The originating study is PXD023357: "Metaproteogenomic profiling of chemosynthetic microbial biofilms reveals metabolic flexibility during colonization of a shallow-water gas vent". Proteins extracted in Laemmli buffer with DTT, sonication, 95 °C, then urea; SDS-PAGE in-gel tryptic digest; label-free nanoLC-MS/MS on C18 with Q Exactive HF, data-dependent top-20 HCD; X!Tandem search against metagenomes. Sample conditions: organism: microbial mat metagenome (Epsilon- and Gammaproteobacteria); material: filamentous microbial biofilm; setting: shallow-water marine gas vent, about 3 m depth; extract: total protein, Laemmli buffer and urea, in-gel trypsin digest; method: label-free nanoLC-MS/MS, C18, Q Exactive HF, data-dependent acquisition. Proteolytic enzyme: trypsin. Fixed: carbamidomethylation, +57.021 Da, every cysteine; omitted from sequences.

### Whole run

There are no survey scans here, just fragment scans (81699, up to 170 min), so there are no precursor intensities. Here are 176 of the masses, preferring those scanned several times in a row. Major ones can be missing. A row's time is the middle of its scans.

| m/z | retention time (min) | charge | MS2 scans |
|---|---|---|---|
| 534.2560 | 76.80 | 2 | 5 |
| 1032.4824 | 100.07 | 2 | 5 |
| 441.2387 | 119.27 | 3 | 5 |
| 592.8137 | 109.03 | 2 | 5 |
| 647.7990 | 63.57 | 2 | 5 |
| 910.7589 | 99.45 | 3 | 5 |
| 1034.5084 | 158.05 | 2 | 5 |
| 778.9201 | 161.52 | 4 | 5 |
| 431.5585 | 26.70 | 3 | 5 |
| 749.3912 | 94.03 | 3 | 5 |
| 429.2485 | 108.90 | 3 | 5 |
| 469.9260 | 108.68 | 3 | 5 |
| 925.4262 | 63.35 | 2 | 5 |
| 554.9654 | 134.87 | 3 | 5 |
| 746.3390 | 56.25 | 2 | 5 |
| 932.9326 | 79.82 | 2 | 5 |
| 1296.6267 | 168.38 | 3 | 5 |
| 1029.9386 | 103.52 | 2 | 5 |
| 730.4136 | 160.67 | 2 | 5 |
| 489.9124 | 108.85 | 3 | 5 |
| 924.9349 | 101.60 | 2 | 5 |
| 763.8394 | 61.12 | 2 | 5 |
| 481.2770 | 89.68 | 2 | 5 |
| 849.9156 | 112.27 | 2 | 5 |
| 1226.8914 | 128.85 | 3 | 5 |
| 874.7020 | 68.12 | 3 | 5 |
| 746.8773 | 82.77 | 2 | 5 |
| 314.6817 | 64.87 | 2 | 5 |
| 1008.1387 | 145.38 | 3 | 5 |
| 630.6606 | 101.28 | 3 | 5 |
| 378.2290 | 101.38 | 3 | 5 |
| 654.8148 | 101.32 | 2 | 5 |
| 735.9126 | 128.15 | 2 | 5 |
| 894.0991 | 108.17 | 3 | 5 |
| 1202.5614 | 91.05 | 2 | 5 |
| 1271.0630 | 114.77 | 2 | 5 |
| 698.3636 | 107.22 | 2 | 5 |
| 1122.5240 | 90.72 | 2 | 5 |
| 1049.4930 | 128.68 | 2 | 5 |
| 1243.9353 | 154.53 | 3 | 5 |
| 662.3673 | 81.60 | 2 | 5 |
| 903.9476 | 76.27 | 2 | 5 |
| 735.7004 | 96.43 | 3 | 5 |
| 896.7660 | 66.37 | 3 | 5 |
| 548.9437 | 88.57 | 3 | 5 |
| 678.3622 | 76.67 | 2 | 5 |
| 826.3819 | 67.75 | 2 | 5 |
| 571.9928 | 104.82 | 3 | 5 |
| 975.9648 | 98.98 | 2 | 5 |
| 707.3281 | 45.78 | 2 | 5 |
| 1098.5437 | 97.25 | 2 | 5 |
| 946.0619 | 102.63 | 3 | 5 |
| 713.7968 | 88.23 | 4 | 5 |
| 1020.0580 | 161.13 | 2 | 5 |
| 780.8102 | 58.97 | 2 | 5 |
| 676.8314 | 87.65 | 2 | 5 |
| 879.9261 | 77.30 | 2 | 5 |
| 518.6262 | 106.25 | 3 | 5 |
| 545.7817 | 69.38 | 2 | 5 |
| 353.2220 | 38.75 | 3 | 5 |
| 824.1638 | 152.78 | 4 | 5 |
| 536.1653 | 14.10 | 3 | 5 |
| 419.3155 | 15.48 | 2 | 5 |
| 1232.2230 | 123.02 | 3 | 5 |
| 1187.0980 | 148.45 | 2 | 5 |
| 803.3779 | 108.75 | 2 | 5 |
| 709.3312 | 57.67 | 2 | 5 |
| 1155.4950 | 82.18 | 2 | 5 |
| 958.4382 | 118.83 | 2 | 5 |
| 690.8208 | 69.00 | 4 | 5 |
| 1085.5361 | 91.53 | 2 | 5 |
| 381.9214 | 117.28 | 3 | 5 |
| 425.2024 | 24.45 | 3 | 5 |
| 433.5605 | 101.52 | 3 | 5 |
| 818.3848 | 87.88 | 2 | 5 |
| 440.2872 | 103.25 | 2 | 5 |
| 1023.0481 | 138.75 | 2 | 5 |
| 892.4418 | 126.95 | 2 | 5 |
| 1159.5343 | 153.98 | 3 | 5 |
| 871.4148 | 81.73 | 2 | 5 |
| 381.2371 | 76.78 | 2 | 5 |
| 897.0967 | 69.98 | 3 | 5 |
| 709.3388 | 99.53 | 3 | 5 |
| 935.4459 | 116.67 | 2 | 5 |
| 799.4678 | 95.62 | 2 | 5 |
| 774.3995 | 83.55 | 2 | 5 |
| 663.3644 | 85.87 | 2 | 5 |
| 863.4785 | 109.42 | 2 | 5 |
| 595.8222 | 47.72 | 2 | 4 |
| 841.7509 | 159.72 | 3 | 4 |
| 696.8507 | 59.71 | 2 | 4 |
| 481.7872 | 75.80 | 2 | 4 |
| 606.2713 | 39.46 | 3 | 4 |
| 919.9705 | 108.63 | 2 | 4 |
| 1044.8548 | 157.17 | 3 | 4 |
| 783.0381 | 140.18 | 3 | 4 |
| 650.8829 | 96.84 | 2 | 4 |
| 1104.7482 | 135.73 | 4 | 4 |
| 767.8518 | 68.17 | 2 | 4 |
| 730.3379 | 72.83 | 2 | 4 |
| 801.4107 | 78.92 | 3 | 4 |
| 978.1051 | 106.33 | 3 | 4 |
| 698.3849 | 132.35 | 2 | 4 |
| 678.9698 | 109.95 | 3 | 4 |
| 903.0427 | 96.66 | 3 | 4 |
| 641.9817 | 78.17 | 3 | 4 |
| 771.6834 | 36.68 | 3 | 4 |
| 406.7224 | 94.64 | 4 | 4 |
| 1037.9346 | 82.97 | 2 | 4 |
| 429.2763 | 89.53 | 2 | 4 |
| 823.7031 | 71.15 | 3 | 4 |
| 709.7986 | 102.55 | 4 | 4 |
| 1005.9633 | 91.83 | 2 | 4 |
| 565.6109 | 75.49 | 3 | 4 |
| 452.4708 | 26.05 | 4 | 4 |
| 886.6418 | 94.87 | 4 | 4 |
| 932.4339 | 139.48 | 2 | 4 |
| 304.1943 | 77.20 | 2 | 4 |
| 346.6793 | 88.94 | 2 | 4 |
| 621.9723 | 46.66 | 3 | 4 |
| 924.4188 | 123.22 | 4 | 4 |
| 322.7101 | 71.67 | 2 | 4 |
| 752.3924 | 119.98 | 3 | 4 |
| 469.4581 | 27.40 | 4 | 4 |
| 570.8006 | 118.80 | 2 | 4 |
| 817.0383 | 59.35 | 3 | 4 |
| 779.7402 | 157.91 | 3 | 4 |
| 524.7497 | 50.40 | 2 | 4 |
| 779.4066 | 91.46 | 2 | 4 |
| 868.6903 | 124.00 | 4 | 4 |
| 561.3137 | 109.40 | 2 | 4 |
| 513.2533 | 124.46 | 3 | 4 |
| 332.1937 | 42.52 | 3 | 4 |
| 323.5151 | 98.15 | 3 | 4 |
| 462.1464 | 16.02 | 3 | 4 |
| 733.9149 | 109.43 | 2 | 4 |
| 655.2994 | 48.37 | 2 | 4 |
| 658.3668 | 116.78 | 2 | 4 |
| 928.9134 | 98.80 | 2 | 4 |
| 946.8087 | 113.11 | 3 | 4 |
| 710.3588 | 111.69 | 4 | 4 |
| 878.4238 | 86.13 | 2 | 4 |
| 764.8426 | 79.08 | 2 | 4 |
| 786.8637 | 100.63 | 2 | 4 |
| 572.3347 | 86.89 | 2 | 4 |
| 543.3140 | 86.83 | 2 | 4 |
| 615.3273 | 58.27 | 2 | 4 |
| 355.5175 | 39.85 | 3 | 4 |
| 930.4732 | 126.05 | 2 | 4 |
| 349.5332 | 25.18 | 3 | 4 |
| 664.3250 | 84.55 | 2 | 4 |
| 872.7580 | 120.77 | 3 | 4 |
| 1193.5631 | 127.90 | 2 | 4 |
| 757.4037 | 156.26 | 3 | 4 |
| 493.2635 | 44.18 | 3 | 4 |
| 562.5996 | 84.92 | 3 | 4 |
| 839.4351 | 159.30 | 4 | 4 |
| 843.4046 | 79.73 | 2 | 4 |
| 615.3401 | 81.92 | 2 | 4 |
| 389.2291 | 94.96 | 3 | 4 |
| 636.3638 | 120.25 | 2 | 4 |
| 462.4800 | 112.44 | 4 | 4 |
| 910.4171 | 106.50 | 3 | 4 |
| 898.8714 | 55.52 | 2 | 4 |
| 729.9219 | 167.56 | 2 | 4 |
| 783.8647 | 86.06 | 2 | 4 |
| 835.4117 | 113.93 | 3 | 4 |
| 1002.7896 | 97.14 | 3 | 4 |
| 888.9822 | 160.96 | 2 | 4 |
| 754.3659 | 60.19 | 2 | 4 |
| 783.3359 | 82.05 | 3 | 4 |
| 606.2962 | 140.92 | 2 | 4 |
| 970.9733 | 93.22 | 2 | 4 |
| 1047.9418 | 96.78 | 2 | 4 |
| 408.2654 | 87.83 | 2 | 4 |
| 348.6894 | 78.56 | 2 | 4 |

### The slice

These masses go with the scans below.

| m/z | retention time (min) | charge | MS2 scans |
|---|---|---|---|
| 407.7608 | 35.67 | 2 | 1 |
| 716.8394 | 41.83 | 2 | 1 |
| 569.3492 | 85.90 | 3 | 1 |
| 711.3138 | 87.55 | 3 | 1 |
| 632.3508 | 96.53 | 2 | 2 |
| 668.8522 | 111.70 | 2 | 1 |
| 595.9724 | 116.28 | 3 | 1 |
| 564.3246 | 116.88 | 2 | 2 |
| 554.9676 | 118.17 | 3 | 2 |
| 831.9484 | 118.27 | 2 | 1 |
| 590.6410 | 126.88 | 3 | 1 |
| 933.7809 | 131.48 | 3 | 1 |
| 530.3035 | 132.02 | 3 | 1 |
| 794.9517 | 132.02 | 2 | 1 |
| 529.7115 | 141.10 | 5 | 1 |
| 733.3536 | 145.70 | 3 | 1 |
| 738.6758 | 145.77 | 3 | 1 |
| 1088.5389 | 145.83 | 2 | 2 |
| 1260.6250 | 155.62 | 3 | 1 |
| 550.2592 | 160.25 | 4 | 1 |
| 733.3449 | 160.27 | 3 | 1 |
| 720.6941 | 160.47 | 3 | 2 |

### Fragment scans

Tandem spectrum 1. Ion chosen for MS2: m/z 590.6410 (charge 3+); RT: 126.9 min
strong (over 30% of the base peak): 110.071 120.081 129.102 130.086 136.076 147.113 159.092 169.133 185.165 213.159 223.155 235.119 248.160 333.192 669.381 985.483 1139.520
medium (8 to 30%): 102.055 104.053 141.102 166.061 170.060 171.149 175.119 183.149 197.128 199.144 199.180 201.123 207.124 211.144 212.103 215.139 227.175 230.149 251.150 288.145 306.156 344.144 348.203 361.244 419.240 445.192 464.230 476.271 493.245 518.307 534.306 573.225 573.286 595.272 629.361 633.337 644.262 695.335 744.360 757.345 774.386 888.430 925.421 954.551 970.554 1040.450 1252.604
Fragment ions:
ion	m/z
y1	147.113
y2	333.192
y3	464.230
y4	595.272
y7	925.421
y8	1040.450
y9	1139.520
y10	1252.604
y11²⁺	695.335
b2	213.159
b5	518.307
y1-H2O	129.102
y1-NH3	130.086
a2	185.165
internal APH	306.156
internal PHI	348.203
internal LAPH	419.240
Imm-M	104.053
Imm-H	110.071
Imm-W	159.092
First choice: VLAPHIVDTTQMMWK
Posterior probability: 0.99

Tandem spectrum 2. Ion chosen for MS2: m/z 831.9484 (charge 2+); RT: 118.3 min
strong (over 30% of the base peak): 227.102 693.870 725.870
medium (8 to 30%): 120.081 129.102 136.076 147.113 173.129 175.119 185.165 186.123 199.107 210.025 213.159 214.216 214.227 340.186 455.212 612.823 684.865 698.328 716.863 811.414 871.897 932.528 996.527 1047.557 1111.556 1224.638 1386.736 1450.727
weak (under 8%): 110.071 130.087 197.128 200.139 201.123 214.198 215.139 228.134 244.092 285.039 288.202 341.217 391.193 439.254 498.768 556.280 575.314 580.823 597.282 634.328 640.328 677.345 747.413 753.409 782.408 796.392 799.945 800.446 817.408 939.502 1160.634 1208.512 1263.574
Fragment ions:
ion	m/z
y1	175.119
y5	597.282
y6	698.328
y7	811.414
y8	939.502
y9	996.527
y9²⁺	498.768
y10	1111.556
y10²⁺	556.280
y11	1224.638
y11²⁺	612.823
y12²⁺	677.345
y13	1450.727
y13²⁺	725.870
y14²⁺	782.408
b2	213.159
b4	439.254
y13-H2O²⁺	716.863
a2	185.165
internal GK	186.123
internal LT-H2O	197.128
internal PE-CO	199.107
internal LT	215.139
internal PE	227.102
internal IPE	340.186
internal PELD	455.212
internal PELDGK	640.328
Imm-F	120.081
First choice: VIPELDGKLTGMSFR
Posterior probability: 0.99

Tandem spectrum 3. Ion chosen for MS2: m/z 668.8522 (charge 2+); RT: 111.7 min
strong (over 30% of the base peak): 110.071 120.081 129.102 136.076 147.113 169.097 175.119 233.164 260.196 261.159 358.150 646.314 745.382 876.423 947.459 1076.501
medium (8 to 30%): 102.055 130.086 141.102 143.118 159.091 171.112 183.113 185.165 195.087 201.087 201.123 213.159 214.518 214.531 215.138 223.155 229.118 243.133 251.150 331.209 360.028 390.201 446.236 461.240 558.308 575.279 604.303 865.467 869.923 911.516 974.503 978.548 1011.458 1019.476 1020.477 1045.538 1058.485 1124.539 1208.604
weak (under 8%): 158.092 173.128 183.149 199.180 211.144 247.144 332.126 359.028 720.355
Fragment ions: no assignments
First choice: no confident match

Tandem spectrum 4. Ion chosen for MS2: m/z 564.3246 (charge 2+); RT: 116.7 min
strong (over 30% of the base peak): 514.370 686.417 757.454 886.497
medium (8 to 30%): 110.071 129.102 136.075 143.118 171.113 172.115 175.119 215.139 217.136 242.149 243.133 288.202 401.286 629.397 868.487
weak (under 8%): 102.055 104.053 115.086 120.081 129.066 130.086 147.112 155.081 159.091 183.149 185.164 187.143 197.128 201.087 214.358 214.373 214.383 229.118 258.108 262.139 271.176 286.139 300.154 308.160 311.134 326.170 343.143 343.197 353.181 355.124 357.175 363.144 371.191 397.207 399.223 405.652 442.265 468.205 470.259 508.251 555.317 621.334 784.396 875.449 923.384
Fragment ions:
ion	m/z
y1	175.119
y2	288.202
y3	401.286
y4	514.370
y5	629.397
y6	686.417
y7	757.454
y8	886.497
b2	129.066
b3	242.149
b4	371.191
y2-NH3	271.176
y8-H2O	868.487
b4-H2O	353.181
a4	343.197
parent-H2O²⁺	555.317
internal GI-CO	143.118
internal GI	171.113
internal EA	201.087
internal IE-CO	215.139
internal DL	229.118
internal IE	243.133
internal EAG	258.108
internal GDL	286.139
internal GIE	300.154
internal AGDL	357.175
internal GDLI	399.223
Imm-E	102.055
First choice: AGIEAGDLIIR
Posterior probability: 0.50
Other candidates: AGLEAGDLIIR [0.50]
The I/L forms fit the peaks equally well.

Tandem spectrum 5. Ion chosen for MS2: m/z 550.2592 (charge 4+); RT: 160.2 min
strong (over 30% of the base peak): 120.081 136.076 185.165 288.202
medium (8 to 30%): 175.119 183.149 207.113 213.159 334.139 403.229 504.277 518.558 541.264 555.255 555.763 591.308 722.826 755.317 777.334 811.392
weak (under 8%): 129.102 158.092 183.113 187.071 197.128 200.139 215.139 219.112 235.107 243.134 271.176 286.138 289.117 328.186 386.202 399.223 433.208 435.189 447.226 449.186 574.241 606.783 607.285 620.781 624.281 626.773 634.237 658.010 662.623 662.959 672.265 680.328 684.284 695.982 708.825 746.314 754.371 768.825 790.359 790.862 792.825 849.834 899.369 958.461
Fragment ions:
ion	m/z
y1	175.119
y2	288.202
y3	403.229
y4	504.277
y5	591.308
y6	754.371
y7	811.392
y8	958.461
y11²⁺	672.265
y13²⁺	777.334
b2	213.159
b3	328.186
b4	399.223
y1-NH3	158.092
y2-NH3	271.176
y3-NH3	386.202
y13-NH3²⁺	768.825
a2	185.165
internal DA	187.071
internal VP	197.128
internal AF	219.112
internal VDA	286.138
internal DAF	334.139
internal VDAF	433.208
Imm-F	120.081
Imm-Y	136.076
First choice: IVDAFVPLSEMFGYSTDLR and a calcium ion in place of two protons (+37.947 Da), position not fixed by the fragments
Posterior probability: 0.90

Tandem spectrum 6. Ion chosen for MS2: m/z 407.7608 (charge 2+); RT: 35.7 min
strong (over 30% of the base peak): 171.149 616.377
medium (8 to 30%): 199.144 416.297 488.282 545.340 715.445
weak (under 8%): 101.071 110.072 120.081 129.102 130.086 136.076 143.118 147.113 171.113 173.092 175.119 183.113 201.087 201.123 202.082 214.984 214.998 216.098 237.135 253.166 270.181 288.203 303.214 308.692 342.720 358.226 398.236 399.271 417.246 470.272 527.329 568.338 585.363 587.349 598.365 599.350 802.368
Fragment ions:
ion	m/z
y1	175.119
y2	288.203
y3	416.297
y4	545.340
y5	616.377
y5²⁺	308.692
y6	715.445
y6²⁺	358.226
b2	199.144
b3	270.181
y3-NH3	399.271
y4-H2O	527.329
y5-H2O	598.365
y5-NH3	599.350
a2	171.149
internal VA-CO	143.118
internal VA	171.113
internal AE-CO	173.092
internal AE	201.087
First choice: VVAEKIR
Posterior probability: 0.45
Other candidates: VVAEKLR [0.45]
The I/L forms fit the peaks equally well.

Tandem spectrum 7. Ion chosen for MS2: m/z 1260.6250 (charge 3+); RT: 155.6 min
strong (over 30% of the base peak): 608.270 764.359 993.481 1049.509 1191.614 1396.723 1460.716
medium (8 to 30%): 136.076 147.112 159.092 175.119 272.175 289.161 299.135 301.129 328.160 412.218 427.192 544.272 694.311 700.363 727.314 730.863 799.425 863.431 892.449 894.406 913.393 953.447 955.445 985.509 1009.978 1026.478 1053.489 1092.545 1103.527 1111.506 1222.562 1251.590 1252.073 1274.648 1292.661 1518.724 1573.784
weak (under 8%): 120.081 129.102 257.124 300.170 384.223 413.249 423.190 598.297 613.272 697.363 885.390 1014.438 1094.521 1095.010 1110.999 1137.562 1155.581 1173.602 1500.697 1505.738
Fragment ions:
ion	m/z
y1	147.112
y3	423.190
y5	608.270
y7	764.359
y8	863.431
y9	1049.509
y13	1460.716
y13²⁺	730.863
b2	300.170
b8	894.406
b9	993.481
b10	1092.545
b11	1191.614
b12	1292.661
b18²⁺	1009.978
y1-H2O	129.102
y5-CH4SO	544.272
y7-CH4SO	700.363
y8-CH4SO	799.425
y9-CH4SO	985.509
y13-CH4SO	1396.723
b11-H2O	1173.602
b12-H2O	1274.648
a2	272.175
internal PNS	299.135
internal WN	301.129
internal VTPN	412.218
internal PNSQ	427.192
internal PSNIW	598.297
internal PNSQW	613.272
internal PSNIWV	697.363
internal PNSQWN	727.314
Imm-W	159.092
First choice: WLGN(deam)GHEVVVVTPNSQWNWIPSNIWVGVGQM(ox)EK via the M+2 peak
Posterior probability: 0.90

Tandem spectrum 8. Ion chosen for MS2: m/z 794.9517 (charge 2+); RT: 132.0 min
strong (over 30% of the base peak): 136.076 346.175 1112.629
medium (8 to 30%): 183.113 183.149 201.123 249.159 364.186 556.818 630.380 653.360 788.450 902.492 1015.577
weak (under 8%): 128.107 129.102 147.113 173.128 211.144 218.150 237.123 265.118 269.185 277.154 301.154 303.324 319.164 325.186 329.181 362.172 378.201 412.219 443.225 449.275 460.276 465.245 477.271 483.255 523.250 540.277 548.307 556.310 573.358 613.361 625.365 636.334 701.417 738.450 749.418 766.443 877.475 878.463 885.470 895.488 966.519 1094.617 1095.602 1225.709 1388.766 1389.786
Fragment ions:
ion	m/z
y1	147.113
y2	218.150
y4	460.276
y5	573.358
y6	630.380
y7	701.417
y8	788.450
y9	902.492
y10	1015.577
y11	1112.629
y11²⁺	556.818
y12	1225.709
y12²⁺	613.361
y13	1388.766
b2	201.123
b3	364.186
b4	477.271
y1-H2O	129.102
y3-H2O	329.181
y9-NH3	885.470
y11-H2O	1094.617
y11-NH3	1095.602
y11-NH3²⁺	548.307
b2-H2O	183.113
b3-H2O	346.175
b5-H2O	556.310
a2	173.128
a4	449.275
internal LP-CO	183.149
internal LP	211.144
internal TY-CO	237.123
internal YL-CO	249.159
internal TY	265.118
internal YL	277.154
internal PIN	325.186
internal TYL	378.201
internal PINS	412.219
internal PINSA	483.255
internal PINSAG	540.277
Imm-Y	136.076
First choice: VTYLPINSAGLIEAK
Posterior probability: 0.99

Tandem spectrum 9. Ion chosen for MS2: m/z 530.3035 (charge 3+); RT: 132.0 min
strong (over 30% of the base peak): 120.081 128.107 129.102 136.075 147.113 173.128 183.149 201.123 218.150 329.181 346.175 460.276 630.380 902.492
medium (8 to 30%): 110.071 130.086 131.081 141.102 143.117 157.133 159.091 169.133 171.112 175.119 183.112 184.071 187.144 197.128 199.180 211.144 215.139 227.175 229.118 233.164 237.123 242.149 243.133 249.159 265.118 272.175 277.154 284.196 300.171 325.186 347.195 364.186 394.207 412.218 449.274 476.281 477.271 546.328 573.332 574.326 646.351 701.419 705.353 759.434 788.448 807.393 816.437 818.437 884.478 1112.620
The same neutral mass as scan 8, at another charge and at about the same time. Recurring here: that scan's y1, y2, y4, y6, y7, y8, y9 and y11.
Fragment ions:
ion	m/z
y1	147.113
y2	218.150
y3	347.195
y4	460.276
y6	630.380
y7	701.419
y8	788.448
y9	902.492
y11	1112.620
b2	201.123
b3	364.186
b4	477.271
b5	574.326
y1-H2O	129.102
y1-NH3	130.086
y3-H2O	329.181
y9-H2O	884.478
b2-H2O	183.112
b3-H2O	346.175
a2	173.128
a4	449.274
a5	546.328
internal GL-CO	143.117
internal GL	171.112
internal LP-CO	183.149
internal LI-CO	199.180
internal LP	211.144
internal IE-CO	215.139
internal LI	227.175
internal TY-CO	237.123
internal AGL	242.149
internal IE	243.133
internal YL-CO	249.159
internal TY	265.118
internal YL	277.154
internal GLI	284.196
internal PIN	325.186
internal PINS	412.218
Imm-Y	136.075
First choice: VTYLPINSAGLIEAK
Posterior probability: 0.99

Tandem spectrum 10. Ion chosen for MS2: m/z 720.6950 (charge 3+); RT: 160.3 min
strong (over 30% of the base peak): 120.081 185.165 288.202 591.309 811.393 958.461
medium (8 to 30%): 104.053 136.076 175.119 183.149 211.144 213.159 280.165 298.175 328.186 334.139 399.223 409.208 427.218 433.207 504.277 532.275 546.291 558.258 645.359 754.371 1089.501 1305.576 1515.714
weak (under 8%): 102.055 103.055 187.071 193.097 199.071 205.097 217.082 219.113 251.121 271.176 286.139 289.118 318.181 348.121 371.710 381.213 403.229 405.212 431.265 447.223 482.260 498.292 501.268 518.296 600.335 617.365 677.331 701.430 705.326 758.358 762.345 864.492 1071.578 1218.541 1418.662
Against scan 5, this peptide measures about 37.94 Da lighter. Shared peaks include that scan's y1, y2, y3, y4, y5, y6, y7 and y8. Shifted by that mass, divided by the ion's charge: scan 5's y13²⁺ to 758.358.
Fragment ions:
ion	m/z
y1	175.119
y2	288.202
y3	403.229
y4	504.277
y5	591.309
y6	754.371
y7	811.393
y8	958.461
y9	1089.501
y10	1218.541
y11	1305.576
y12	1418.662
y13	1515.714
y13²⁺	758.358
b2	213.159
b3	328.186
b4	399.223
b5	546.291
b6	645.359
b10	1071.578
y2-NH3	271.176
b4-H2O	381.213
a2	185.165
a5	518.296
a6	617.365
internal PL-CO	183.149
internal DA	187.071
internal SE-H2O	199.071
internal FG	205.097
internal PL	211.144
internal SE	217.082
internal AF	219.113
internal PLS-H2O	280.165
internal VDA	286.139
internal PLS	298.175
internal AFV	318.181
internal DAF	334.139
internal SEM	348.121
internal PLSE	427.218
internal VDAF	433.207
internal PLSEM	558.258
internal PLSEMF	705.326
Imm-E	102.055
Imm-M	104.053
Imm-F	120.081
Imm-Y	136.076
First choice: IVDAFVPLSEMFGYSTDLR
Posterior probability: 0.99

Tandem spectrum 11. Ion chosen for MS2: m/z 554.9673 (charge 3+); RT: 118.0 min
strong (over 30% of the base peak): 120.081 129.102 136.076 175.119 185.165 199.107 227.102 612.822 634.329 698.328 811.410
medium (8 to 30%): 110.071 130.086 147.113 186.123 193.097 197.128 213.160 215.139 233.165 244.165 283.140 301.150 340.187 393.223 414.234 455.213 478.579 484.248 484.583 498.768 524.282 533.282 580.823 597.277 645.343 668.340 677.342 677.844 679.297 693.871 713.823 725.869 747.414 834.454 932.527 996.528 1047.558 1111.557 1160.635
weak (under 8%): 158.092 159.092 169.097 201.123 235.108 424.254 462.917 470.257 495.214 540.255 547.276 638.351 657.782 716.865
The same neutral mass as scan 2, in a different charge state and at about the same time. The peaks in common include that scan's y6, y7, y9, y9²⁺, y10, y11²⁺, y12²⁺ and y13²⁺.
Fragment ions:
ion	m/z
y1	175.119
y4	540.255
y5	597.277
y6	698.328
y7	811.410
y8²⁺	470.257
y9	996.528
y9²⁺	498.768
y10	1111.557
y11²⁺	612.822
y12²⁺	677.342
y13²⁺	725.869
y13³⁺	484.248
b2	213.160
y1-NH3	158.092
y10-H2O²⁺	547.276
y12-H2O²⁺	668.340
y13-H2O²⁺	716.865
a2	185.165
internal DGK	301.150
internal IPE	340.187
internal LDGK	414.234
internal PELD	455.213
Imm-F	120.081
y13³⁺ iso1	484.583
y12²⁺ iso1	677.844
First choice: VIPELDGKLTGMSFR
Posterior probability: 0.99

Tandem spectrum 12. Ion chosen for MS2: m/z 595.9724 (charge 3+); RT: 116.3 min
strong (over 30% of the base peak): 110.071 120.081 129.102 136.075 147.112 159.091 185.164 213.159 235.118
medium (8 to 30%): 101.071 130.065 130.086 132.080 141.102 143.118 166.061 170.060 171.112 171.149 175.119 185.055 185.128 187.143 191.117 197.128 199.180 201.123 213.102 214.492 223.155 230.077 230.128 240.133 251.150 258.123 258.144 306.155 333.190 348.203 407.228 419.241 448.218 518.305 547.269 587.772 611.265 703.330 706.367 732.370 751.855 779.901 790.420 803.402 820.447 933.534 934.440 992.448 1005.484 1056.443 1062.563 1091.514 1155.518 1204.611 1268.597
Relative to scan 1, this peptide measures about 15.99 Da heavier. The peaks in common include that scan's b2, b5, y1 and y2. Moved by the same mass, divided by the ion's charge: scan 1's y4 to 611.265, y8 to 1056.443, y9 to 1155.518, y10 to 1268.597, y11²⁺ to 703.330.
Fragment ions:
ion	m/z
y1	147.112
y2	333.190
y4	611.265
y8	1056.443
y9	1155.518
y10	1268.597
y11²⁺	703.330
y12²⁺	751.855
b2	213.159
b5	518.305
y1-H2O	129.102
y1-NH3	130.086
y4-CH4SO	547.269
y8-CH4SO	992.448
y9-CH4SO	1091.514
a2	185.164
internal APH	306.155
internal PHI	348.203
internal LAPH	419.241
Imm-Q	101.071
Imm-H	110.071
Imm-W	159.091
First choice: VLAPHIVDTTQM(ox)MWK
Posterior probability: 0.65
Other candidates: VLAPHIVDTTQMM(ox)WK [0.35]
These differ only in where the modification sits.

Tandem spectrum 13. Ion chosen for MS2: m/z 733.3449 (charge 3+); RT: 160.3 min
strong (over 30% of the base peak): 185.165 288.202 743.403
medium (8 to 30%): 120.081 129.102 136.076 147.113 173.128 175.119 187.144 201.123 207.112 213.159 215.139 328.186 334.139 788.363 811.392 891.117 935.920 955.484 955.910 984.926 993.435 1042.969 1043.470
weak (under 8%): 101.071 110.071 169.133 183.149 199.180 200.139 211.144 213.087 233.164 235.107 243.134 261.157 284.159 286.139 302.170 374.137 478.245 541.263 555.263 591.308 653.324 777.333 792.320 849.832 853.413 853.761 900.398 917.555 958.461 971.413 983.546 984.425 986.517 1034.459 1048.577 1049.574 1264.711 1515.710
Relative to scan 10, the neutral mass is about 37.95 Da heavier. Recurring here: that scan's b2, b3, y1, y2, y5, y7 and y8. Moved by the same mass, divided by the ion's charge: scan 10's y13²⁺ to 777.333.
Fragment ions:
ion	m/z
y1	175.119
y2	288.202
y5	591.308
y7	811.392
y8	958.461
y13²⁺	777.333
y15²⁺	900.398
y16²⁺	935.920
y17²⁺	993.435
y18²⁺	1042.969
b2	213.159
b3	328.186
y17-H2O²⁺	984.425
y17-NH3²⁺	984.926
y18-NH3²⁺	1034.459
a2	185.165
internal LS-CO	173.128
internal PL-CO	183.149
internal LS	201.123
internal PL	211.144
internal VDA	286.139
internal DAF	334.139
Imm-F	120.081
Imm-Y	136.076
y18²⁺ iso1	1043.470
First choice: IVDAFVPLSEMFGYSTDLR + a potassium ion in place of a proton (+37.956 Da) (site open)
Posterior probability: 0.90

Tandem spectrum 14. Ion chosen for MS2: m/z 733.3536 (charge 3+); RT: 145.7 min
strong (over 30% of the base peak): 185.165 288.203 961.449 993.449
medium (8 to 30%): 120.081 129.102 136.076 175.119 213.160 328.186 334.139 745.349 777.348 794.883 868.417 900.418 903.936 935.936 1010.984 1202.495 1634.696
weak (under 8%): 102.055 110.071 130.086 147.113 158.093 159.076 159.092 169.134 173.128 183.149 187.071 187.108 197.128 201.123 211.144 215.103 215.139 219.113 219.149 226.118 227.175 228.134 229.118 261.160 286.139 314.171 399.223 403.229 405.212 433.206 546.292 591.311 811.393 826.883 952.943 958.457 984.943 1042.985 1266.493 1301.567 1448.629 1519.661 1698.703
Against scan 10, the neutral mass is about 37.98 Da heavier. Shared peaks include that scan's b4, b5, y1, y2, y3, y5, y7 and y8. Shifted by that mass, divided by the ion's charge: scan 10's y13²⁺ to 777.348.
Fragment ions:
ion	m/z
y1	175.119
y2	288.203
y3	403.229
y5	591.311
y7	811.393
y8	958.457
y13²⁺	777.348
y14²⁺	826.883
y15²⁺	900.418
y16²⁺	935.936
y17²⁺	993.449
y18²⁺	1042.985
b2	213.160
b3	328.186
b4	399.223
b5	546.292
y1-NH3	158.093
y13-CH4SO²⁺	745.349
y14-CH4SO²⁺	794.883
y15-CH4SO²⁺	868.417
y16-CH4SO²⁺	903.936
y17-CH4SO²⁺	961.449
y17-NH3²⁺	984.943
y18-CH4SO²⁺	1010.984
a2	185.165
internal DA-CO	159.076
internal VP-CO	169.134
internal LS-CO	173.128
internal PL-CO	183.149
internal DA	187.071
internal VD-CO	187.108
internal VP	197.128
internal LS	201.123
internal PL	211.144
internal VD	215.103
internal AF	219.113
internal DL	229.118
internal VDA	286.139
internal DAF	334.139
internal VDAF	433.206
Imm-F	120.081
Imm-Y	136.076
First choice: IVDAFVPLSEM(ox)FGYSTDLR plus a sodium ion in place of a proton (+21.982 Da), site not determined
Posterior probability: 0.90

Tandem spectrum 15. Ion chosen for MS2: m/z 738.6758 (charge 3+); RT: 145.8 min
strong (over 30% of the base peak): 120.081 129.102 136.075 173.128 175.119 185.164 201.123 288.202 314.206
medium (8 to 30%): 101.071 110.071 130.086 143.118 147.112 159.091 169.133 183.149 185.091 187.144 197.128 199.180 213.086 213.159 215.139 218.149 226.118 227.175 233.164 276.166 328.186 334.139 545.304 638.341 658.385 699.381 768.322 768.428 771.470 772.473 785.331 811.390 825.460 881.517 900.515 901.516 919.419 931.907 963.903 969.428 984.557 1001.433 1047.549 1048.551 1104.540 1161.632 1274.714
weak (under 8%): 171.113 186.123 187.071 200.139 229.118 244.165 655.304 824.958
Fragment ions:
ion	m/z
y1	175.119
y2	288.202
y7	811.390
y13²⁺	785.331
y17²⁺	1001.433
b2	213.159
b3	328.186
y17-CH4SO²⁺	969.428
a2	185.164
internal DAF	334.139
Imm-F	120.081
Imm-Y	136.075
First choice: IVDAFVPLSEM(ox)FGYSTDLR with a calcium ion in place of two protons (+37.947 Da); the site is not settled
Posterior probability: 0.40

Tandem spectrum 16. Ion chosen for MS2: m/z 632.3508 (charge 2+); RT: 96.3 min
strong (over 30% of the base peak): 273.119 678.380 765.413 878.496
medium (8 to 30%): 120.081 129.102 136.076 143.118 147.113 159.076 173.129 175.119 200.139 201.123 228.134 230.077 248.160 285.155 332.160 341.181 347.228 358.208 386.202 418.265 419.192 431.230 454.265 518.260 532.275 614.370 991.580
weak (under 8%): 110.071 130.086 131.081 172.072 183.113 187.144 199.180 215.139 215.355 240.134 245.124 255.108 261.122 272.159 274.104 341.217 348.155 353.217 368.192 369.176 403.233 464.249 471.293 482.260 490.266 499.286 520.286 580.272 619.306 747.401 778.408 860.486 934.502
Fragment ions:
ion	m/z
y1	147.113
y2	248.160
y3	347.228
y4	418.265
y6	678.380
y7	765.413
y8	878.496
y9	991.580
b2	159.076
b3	273.119
b4	386.202
b5	499.286
y1-H2O	129.102
y1-NH3	130.086
y7-H2O	747.401
y8-H2O	860.486
b3-H2O	255.108
b4-H2O	368.192
b4-NH3	369.176
b5-NH3	482.260
a2	131.081
a3	245.124
a4	358.208
a5	471.293
internal GN	172.072
internal LS-CO	173.129
internal LS-H2O	183.113
internal NL-CO	200.139
internal LS	201.123
internal NL	228.134
internal PY	261.122
internal AVT	272.159
internal GNL	285.155
internal PYA	332.160
internal NLL	341.217
internal SPY	348.155
internal SPYA	419.192
internal PYAV	431.230
internal PYAVT	532.275
Imm-Y	136.076
First choice: TGNLLSPYAVTK
Posterior probability: 0.99

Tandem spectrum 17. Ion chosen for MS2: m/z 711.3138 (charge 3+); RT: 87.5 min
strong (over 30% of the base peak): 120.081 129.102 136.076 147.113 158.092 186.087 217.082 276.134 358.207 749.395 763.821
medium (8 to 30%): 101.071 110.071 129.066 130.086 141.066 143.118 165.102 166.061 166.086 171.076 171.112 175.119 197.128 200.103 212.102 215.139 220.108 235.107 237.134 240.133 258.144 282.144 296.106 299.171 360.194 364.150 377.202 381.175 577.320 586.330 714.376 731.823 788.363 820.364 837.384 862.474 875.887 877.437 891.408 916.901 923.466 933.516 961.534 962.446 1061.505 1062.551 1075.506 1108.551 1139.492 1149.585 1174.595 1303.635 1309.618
Fragment ions: no assignments
First choice: no peptide assigned

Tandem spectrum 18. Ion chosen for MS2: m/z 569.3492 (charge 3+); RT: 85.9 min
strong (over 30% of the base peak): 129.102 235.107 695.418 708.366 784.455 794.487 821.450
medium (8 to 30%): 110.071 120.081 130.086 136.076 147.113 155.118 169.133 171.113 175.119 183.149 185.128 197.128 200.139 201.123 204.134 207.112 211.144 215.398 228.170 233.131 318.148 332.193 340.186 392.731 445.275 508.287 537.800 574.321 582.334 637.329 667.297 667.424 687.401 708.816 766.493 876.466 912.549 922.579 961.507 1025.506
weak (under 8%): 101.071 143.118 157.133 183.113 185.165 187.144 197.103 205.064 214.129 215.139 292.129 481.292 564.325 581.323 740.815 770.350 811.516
Fragment ions:
ion	m/z
y1	147.113
y2	204.134
y3	332.193
y4	445.275
y5	574.321
y6	687.401
y7	784.455
y7²⁺	392.731
y8	912.549
b2	214.129
b5	481.292
b6	582.334
b7	695.418
b8	794.487
b9	922.579
y1-H2O	129.102
y1-NH3	130.086
b2-NH3	197.103
b6-H2O	564.325
a7	667.424
a8	766.493
internal PLE	340.186
Imm-Q	101.071
First choice: GRPAVTIVKPLEIQGK
Posterior probability: 0.99

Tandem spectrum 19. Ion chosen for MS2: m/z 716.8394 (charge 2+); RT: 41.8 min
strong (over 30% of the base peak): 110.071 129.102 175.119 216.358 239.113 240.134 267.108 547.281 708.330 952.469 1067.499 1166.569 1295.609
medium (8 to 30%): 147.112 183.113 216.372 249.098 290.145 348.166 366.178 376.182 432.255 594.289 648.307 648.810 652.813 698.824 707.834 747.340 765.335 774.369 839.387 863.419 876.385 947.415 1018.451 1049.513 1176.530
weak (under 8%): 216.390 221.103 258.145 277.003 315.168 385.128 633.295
Fragment ions:
ion	m/z
y1	175.119
y2	290.145
y4	547.281
y6	839.387
y7	952.469
y8	1067.499
y9	1166.569
y10	1295.609
y10²⁺	648.307
b2	267.108
b3	366.178
b5	594.289
b2-H2O	249.098
b3-H2O	348.166
a2	239.113
parent-H2O²⁺	707.834
parent-NH3²⁺	708.330
internal EK-H2O	240.134
internal EK	258.145
Imm-H	110.071
y10²⁺ iso1	648.810
First choice: HEVDLYEKEDR
Posterior probability: 0.99

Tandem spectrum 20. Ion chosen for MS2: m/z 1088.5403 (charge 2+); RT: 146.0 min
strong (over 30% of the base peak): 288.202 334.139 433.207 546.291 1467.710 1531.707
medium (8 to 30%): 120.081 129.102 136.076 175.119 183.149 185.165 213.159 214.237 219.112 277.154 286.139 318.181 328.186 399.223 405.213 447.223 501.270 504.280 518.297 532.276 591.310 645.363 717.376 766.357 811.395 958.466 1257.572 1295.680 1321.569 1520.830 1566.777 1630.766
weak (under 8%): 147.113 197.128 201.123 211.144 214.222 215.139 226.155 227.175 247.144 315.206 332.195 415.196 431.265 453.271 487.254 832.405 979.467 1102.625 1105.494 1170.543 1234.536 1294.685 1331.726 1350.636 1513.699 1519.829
Relative to scan 10, this peptide measures about 16.00 Da heavier. The peaks in common include that scan's b5, b6, y1, y2, y4, y5, y7 and y8. Moved by the same mass, divided by the ion's charge: scan 10's y9 to 1105.494, y10 to 1234.536, y11 to 1321.569, y13 to 1531.707, y13²⁺ to 766.357.
Fragment ions:
ion	m/z
y1	175.119
y2	288.202
y4	504.280
y5	591.310
y7	811.395
y8	958.466
y9	1105.494
y10	1234.536
y11	1321.569
y13	1531.707
y13²⁺	766.357
y14	1630.766
b2	213.159
b3	328.186
b4	399.223
b5	546.291
b6	645.363
y4-NH3	487.254
y10-CH4SO	1170.543
y11-CH4SO	1257.572
y13-CH4SO	1467.710
y13-H2O	1513.699
y14-CH4SO	1566.777
a2	185.165
a5	518.297
internal PL-CO	183.149
internal VP	197.128
internal LS	201.123
internal PL	211.144
internal AF	219.112
internal FV	247.144
internal VDA	286.139
internal AFV	318.181
internal DAF	334.139
internal VDAF	433.207
Imm-F	120.081
Imm-Y	136.076
First choice: IVDAFVPLSEM(ox)FGYSTDLR
Posterior probability: 0.99

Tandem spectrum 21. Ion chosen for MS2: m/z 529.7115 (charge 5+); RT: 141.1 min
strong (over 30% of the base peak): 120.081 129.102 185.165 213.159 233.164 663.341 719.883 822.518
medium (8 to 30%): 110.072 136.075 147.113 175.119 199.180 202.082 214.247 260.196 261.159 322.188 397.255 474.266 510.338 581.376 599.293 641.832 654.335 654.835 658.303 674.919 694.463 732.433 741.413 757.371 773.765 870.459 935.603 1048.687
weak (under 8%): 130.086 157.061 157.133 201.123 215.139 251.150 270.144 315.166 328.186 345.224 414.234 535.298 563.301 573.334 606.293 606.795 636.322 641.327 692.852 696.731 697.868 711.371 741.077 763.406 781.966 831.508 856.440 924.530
Fragment ions:
ion	m/z
y1	147.113
y2	260.196
y3	397.255
y4	510.338
y5	581.376
y6	694.463
y8	822.518
y9	935.603
y10	1048.687
y13²⁺	674.919
y14²⁺	732.433
y15²⁺	781.966
y16²⁺	831.508
y18²⁺	924.530
y22³⁺	773.765
b2	213.159
y1-H2O	129.102
y1-NH3	130.086
a2	185.165
internal EKG	315.166
internal AIH	322.188
internal IVD	328.186
internal KGEV	414.234
Imm-H	110.072
First choice: IVIVDEKGEVVDGDKLIGALAIHLK
Posterior probability: 0.99

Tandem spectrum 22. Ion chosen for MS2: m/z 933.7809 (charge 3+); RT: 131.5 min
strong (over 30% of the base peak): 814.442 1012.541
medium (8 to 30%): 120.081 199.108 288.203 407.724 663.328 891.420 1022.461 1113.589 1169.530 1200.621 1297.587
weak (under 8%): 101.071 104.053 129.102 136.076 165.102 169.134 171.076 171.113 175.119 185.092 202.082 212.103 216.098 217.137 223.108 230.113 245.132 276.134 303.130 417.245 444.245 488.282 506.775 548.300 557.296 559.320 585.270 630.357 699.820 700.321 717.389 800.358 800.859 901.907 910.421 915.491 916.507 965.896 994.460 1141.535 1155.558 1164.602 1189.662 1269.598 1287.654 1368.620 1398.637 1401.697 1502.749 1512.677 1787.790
Fragment ions:
ion	m/z
y1	175.119
y2	288.203
y3	417.245
y4	488.282
y5	559.320
y6	630.357
y7	717.389
y8	814.442
y8²⁺	407.724
y9	915.491
y12	1200.621
y13	1287.654
y14	1401.697
y15	1502.749
b2	245.132
b4	548.300
b5	663.328
b7	891.420
b8	1022.461
b9	1169.530
b9²⁺	585.270
b10	1297.587
b11	1398.637
b11²⁺	699.820
b12	1512.677
b13²⁺	800.358
y23-NH3²⁺	1269.598
a2	217.137
a9	1141.535
internal TP-CO	171.113
internal PS	185.092
internal TP	199.108
internal NS	202.082
internal QT-H2O	212.103
internal TN	216.098
internal QT	230.113
internal FQ	276.134
internal TNS	303.130
Imm-Q	101.071
Imm-M	104.053
Imm-F	120.081
b11²⁺ iso1	700.321
b13²⁺ iso1	800.859
First choice: IMFRDPMMFQTNSATP(ox)TPSAAAEIR
Posterior probability: 0.99

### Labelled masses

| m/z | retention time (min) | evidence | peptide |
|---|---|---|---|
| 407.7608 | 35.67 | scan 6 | VVAEKIR (I or L uncertain) |
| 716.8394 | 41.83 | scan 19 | HEVDLYEKEDR |
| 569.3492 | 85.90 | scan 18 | GRPAVTIVKPLEIQGK |
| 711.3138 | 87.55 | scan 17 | unknown |
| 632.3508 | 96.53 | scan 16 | TGNLLSPYAVTK |
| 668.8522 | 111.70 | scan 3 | unknown |
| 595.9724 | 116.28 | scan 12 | VLAPHIVDTTQM(ox)MWK (site uncertain) |
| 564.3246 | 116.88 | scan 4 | AGIEAGDLIIR (I or L uncertain) |
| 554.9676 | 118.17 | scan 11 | VIPELDGKLTGMSFR |
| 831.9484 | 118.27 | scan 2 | VIPELDGKLTGMSFR |
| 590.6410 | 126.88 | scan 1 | VLAPHIVDTTQMMWK |
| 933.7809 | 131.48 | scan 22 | IMFRDPMMFQTNSATP(ox)TPSAAAEIR |
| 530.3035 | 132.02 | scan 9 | VTYLPINSAGLIEAK |
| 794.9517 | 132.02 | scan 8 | VTYLPINSAGLIEAK |
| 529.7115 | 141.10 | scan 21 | IVIVDEKGEVVDGDKLIGALAIHLK |
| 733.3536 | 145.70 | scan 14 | IVDAFVPLSEM(ox)FGYSTDLR and a sodium ion in place of a proton (+21.982 Da), position not fixed by the fragments |
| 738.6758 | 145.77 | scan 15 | IVDAFVPLSEM(ox)FGYSTDLR and a calcium ion in place of two protons (+37.947 Da), position not fixed by the fragments (only a guess) |
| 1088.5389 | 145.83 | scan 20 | IVDAFVPLSEM(ox)FGYSTDLR |
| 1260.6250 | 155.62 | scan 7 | WLGN(deam)GHEVVVVTPNSQWNWIPSNIWVGVGQM(ox)EK via the M+2 peak |
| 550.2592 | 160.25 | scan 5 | IVDAFVPLSEMFGYSTDLR plus a calcium ion in place of two protons (+37.947 Da), site not determined |
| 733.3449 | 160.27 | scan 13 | IVDAFVPLSEMFGYSTDLR with a potassium ion in place of a proton (+37.956 Da); the site is not settled |
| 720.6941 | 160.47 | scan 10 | IVDAFVPLSEMFGYSTDLR |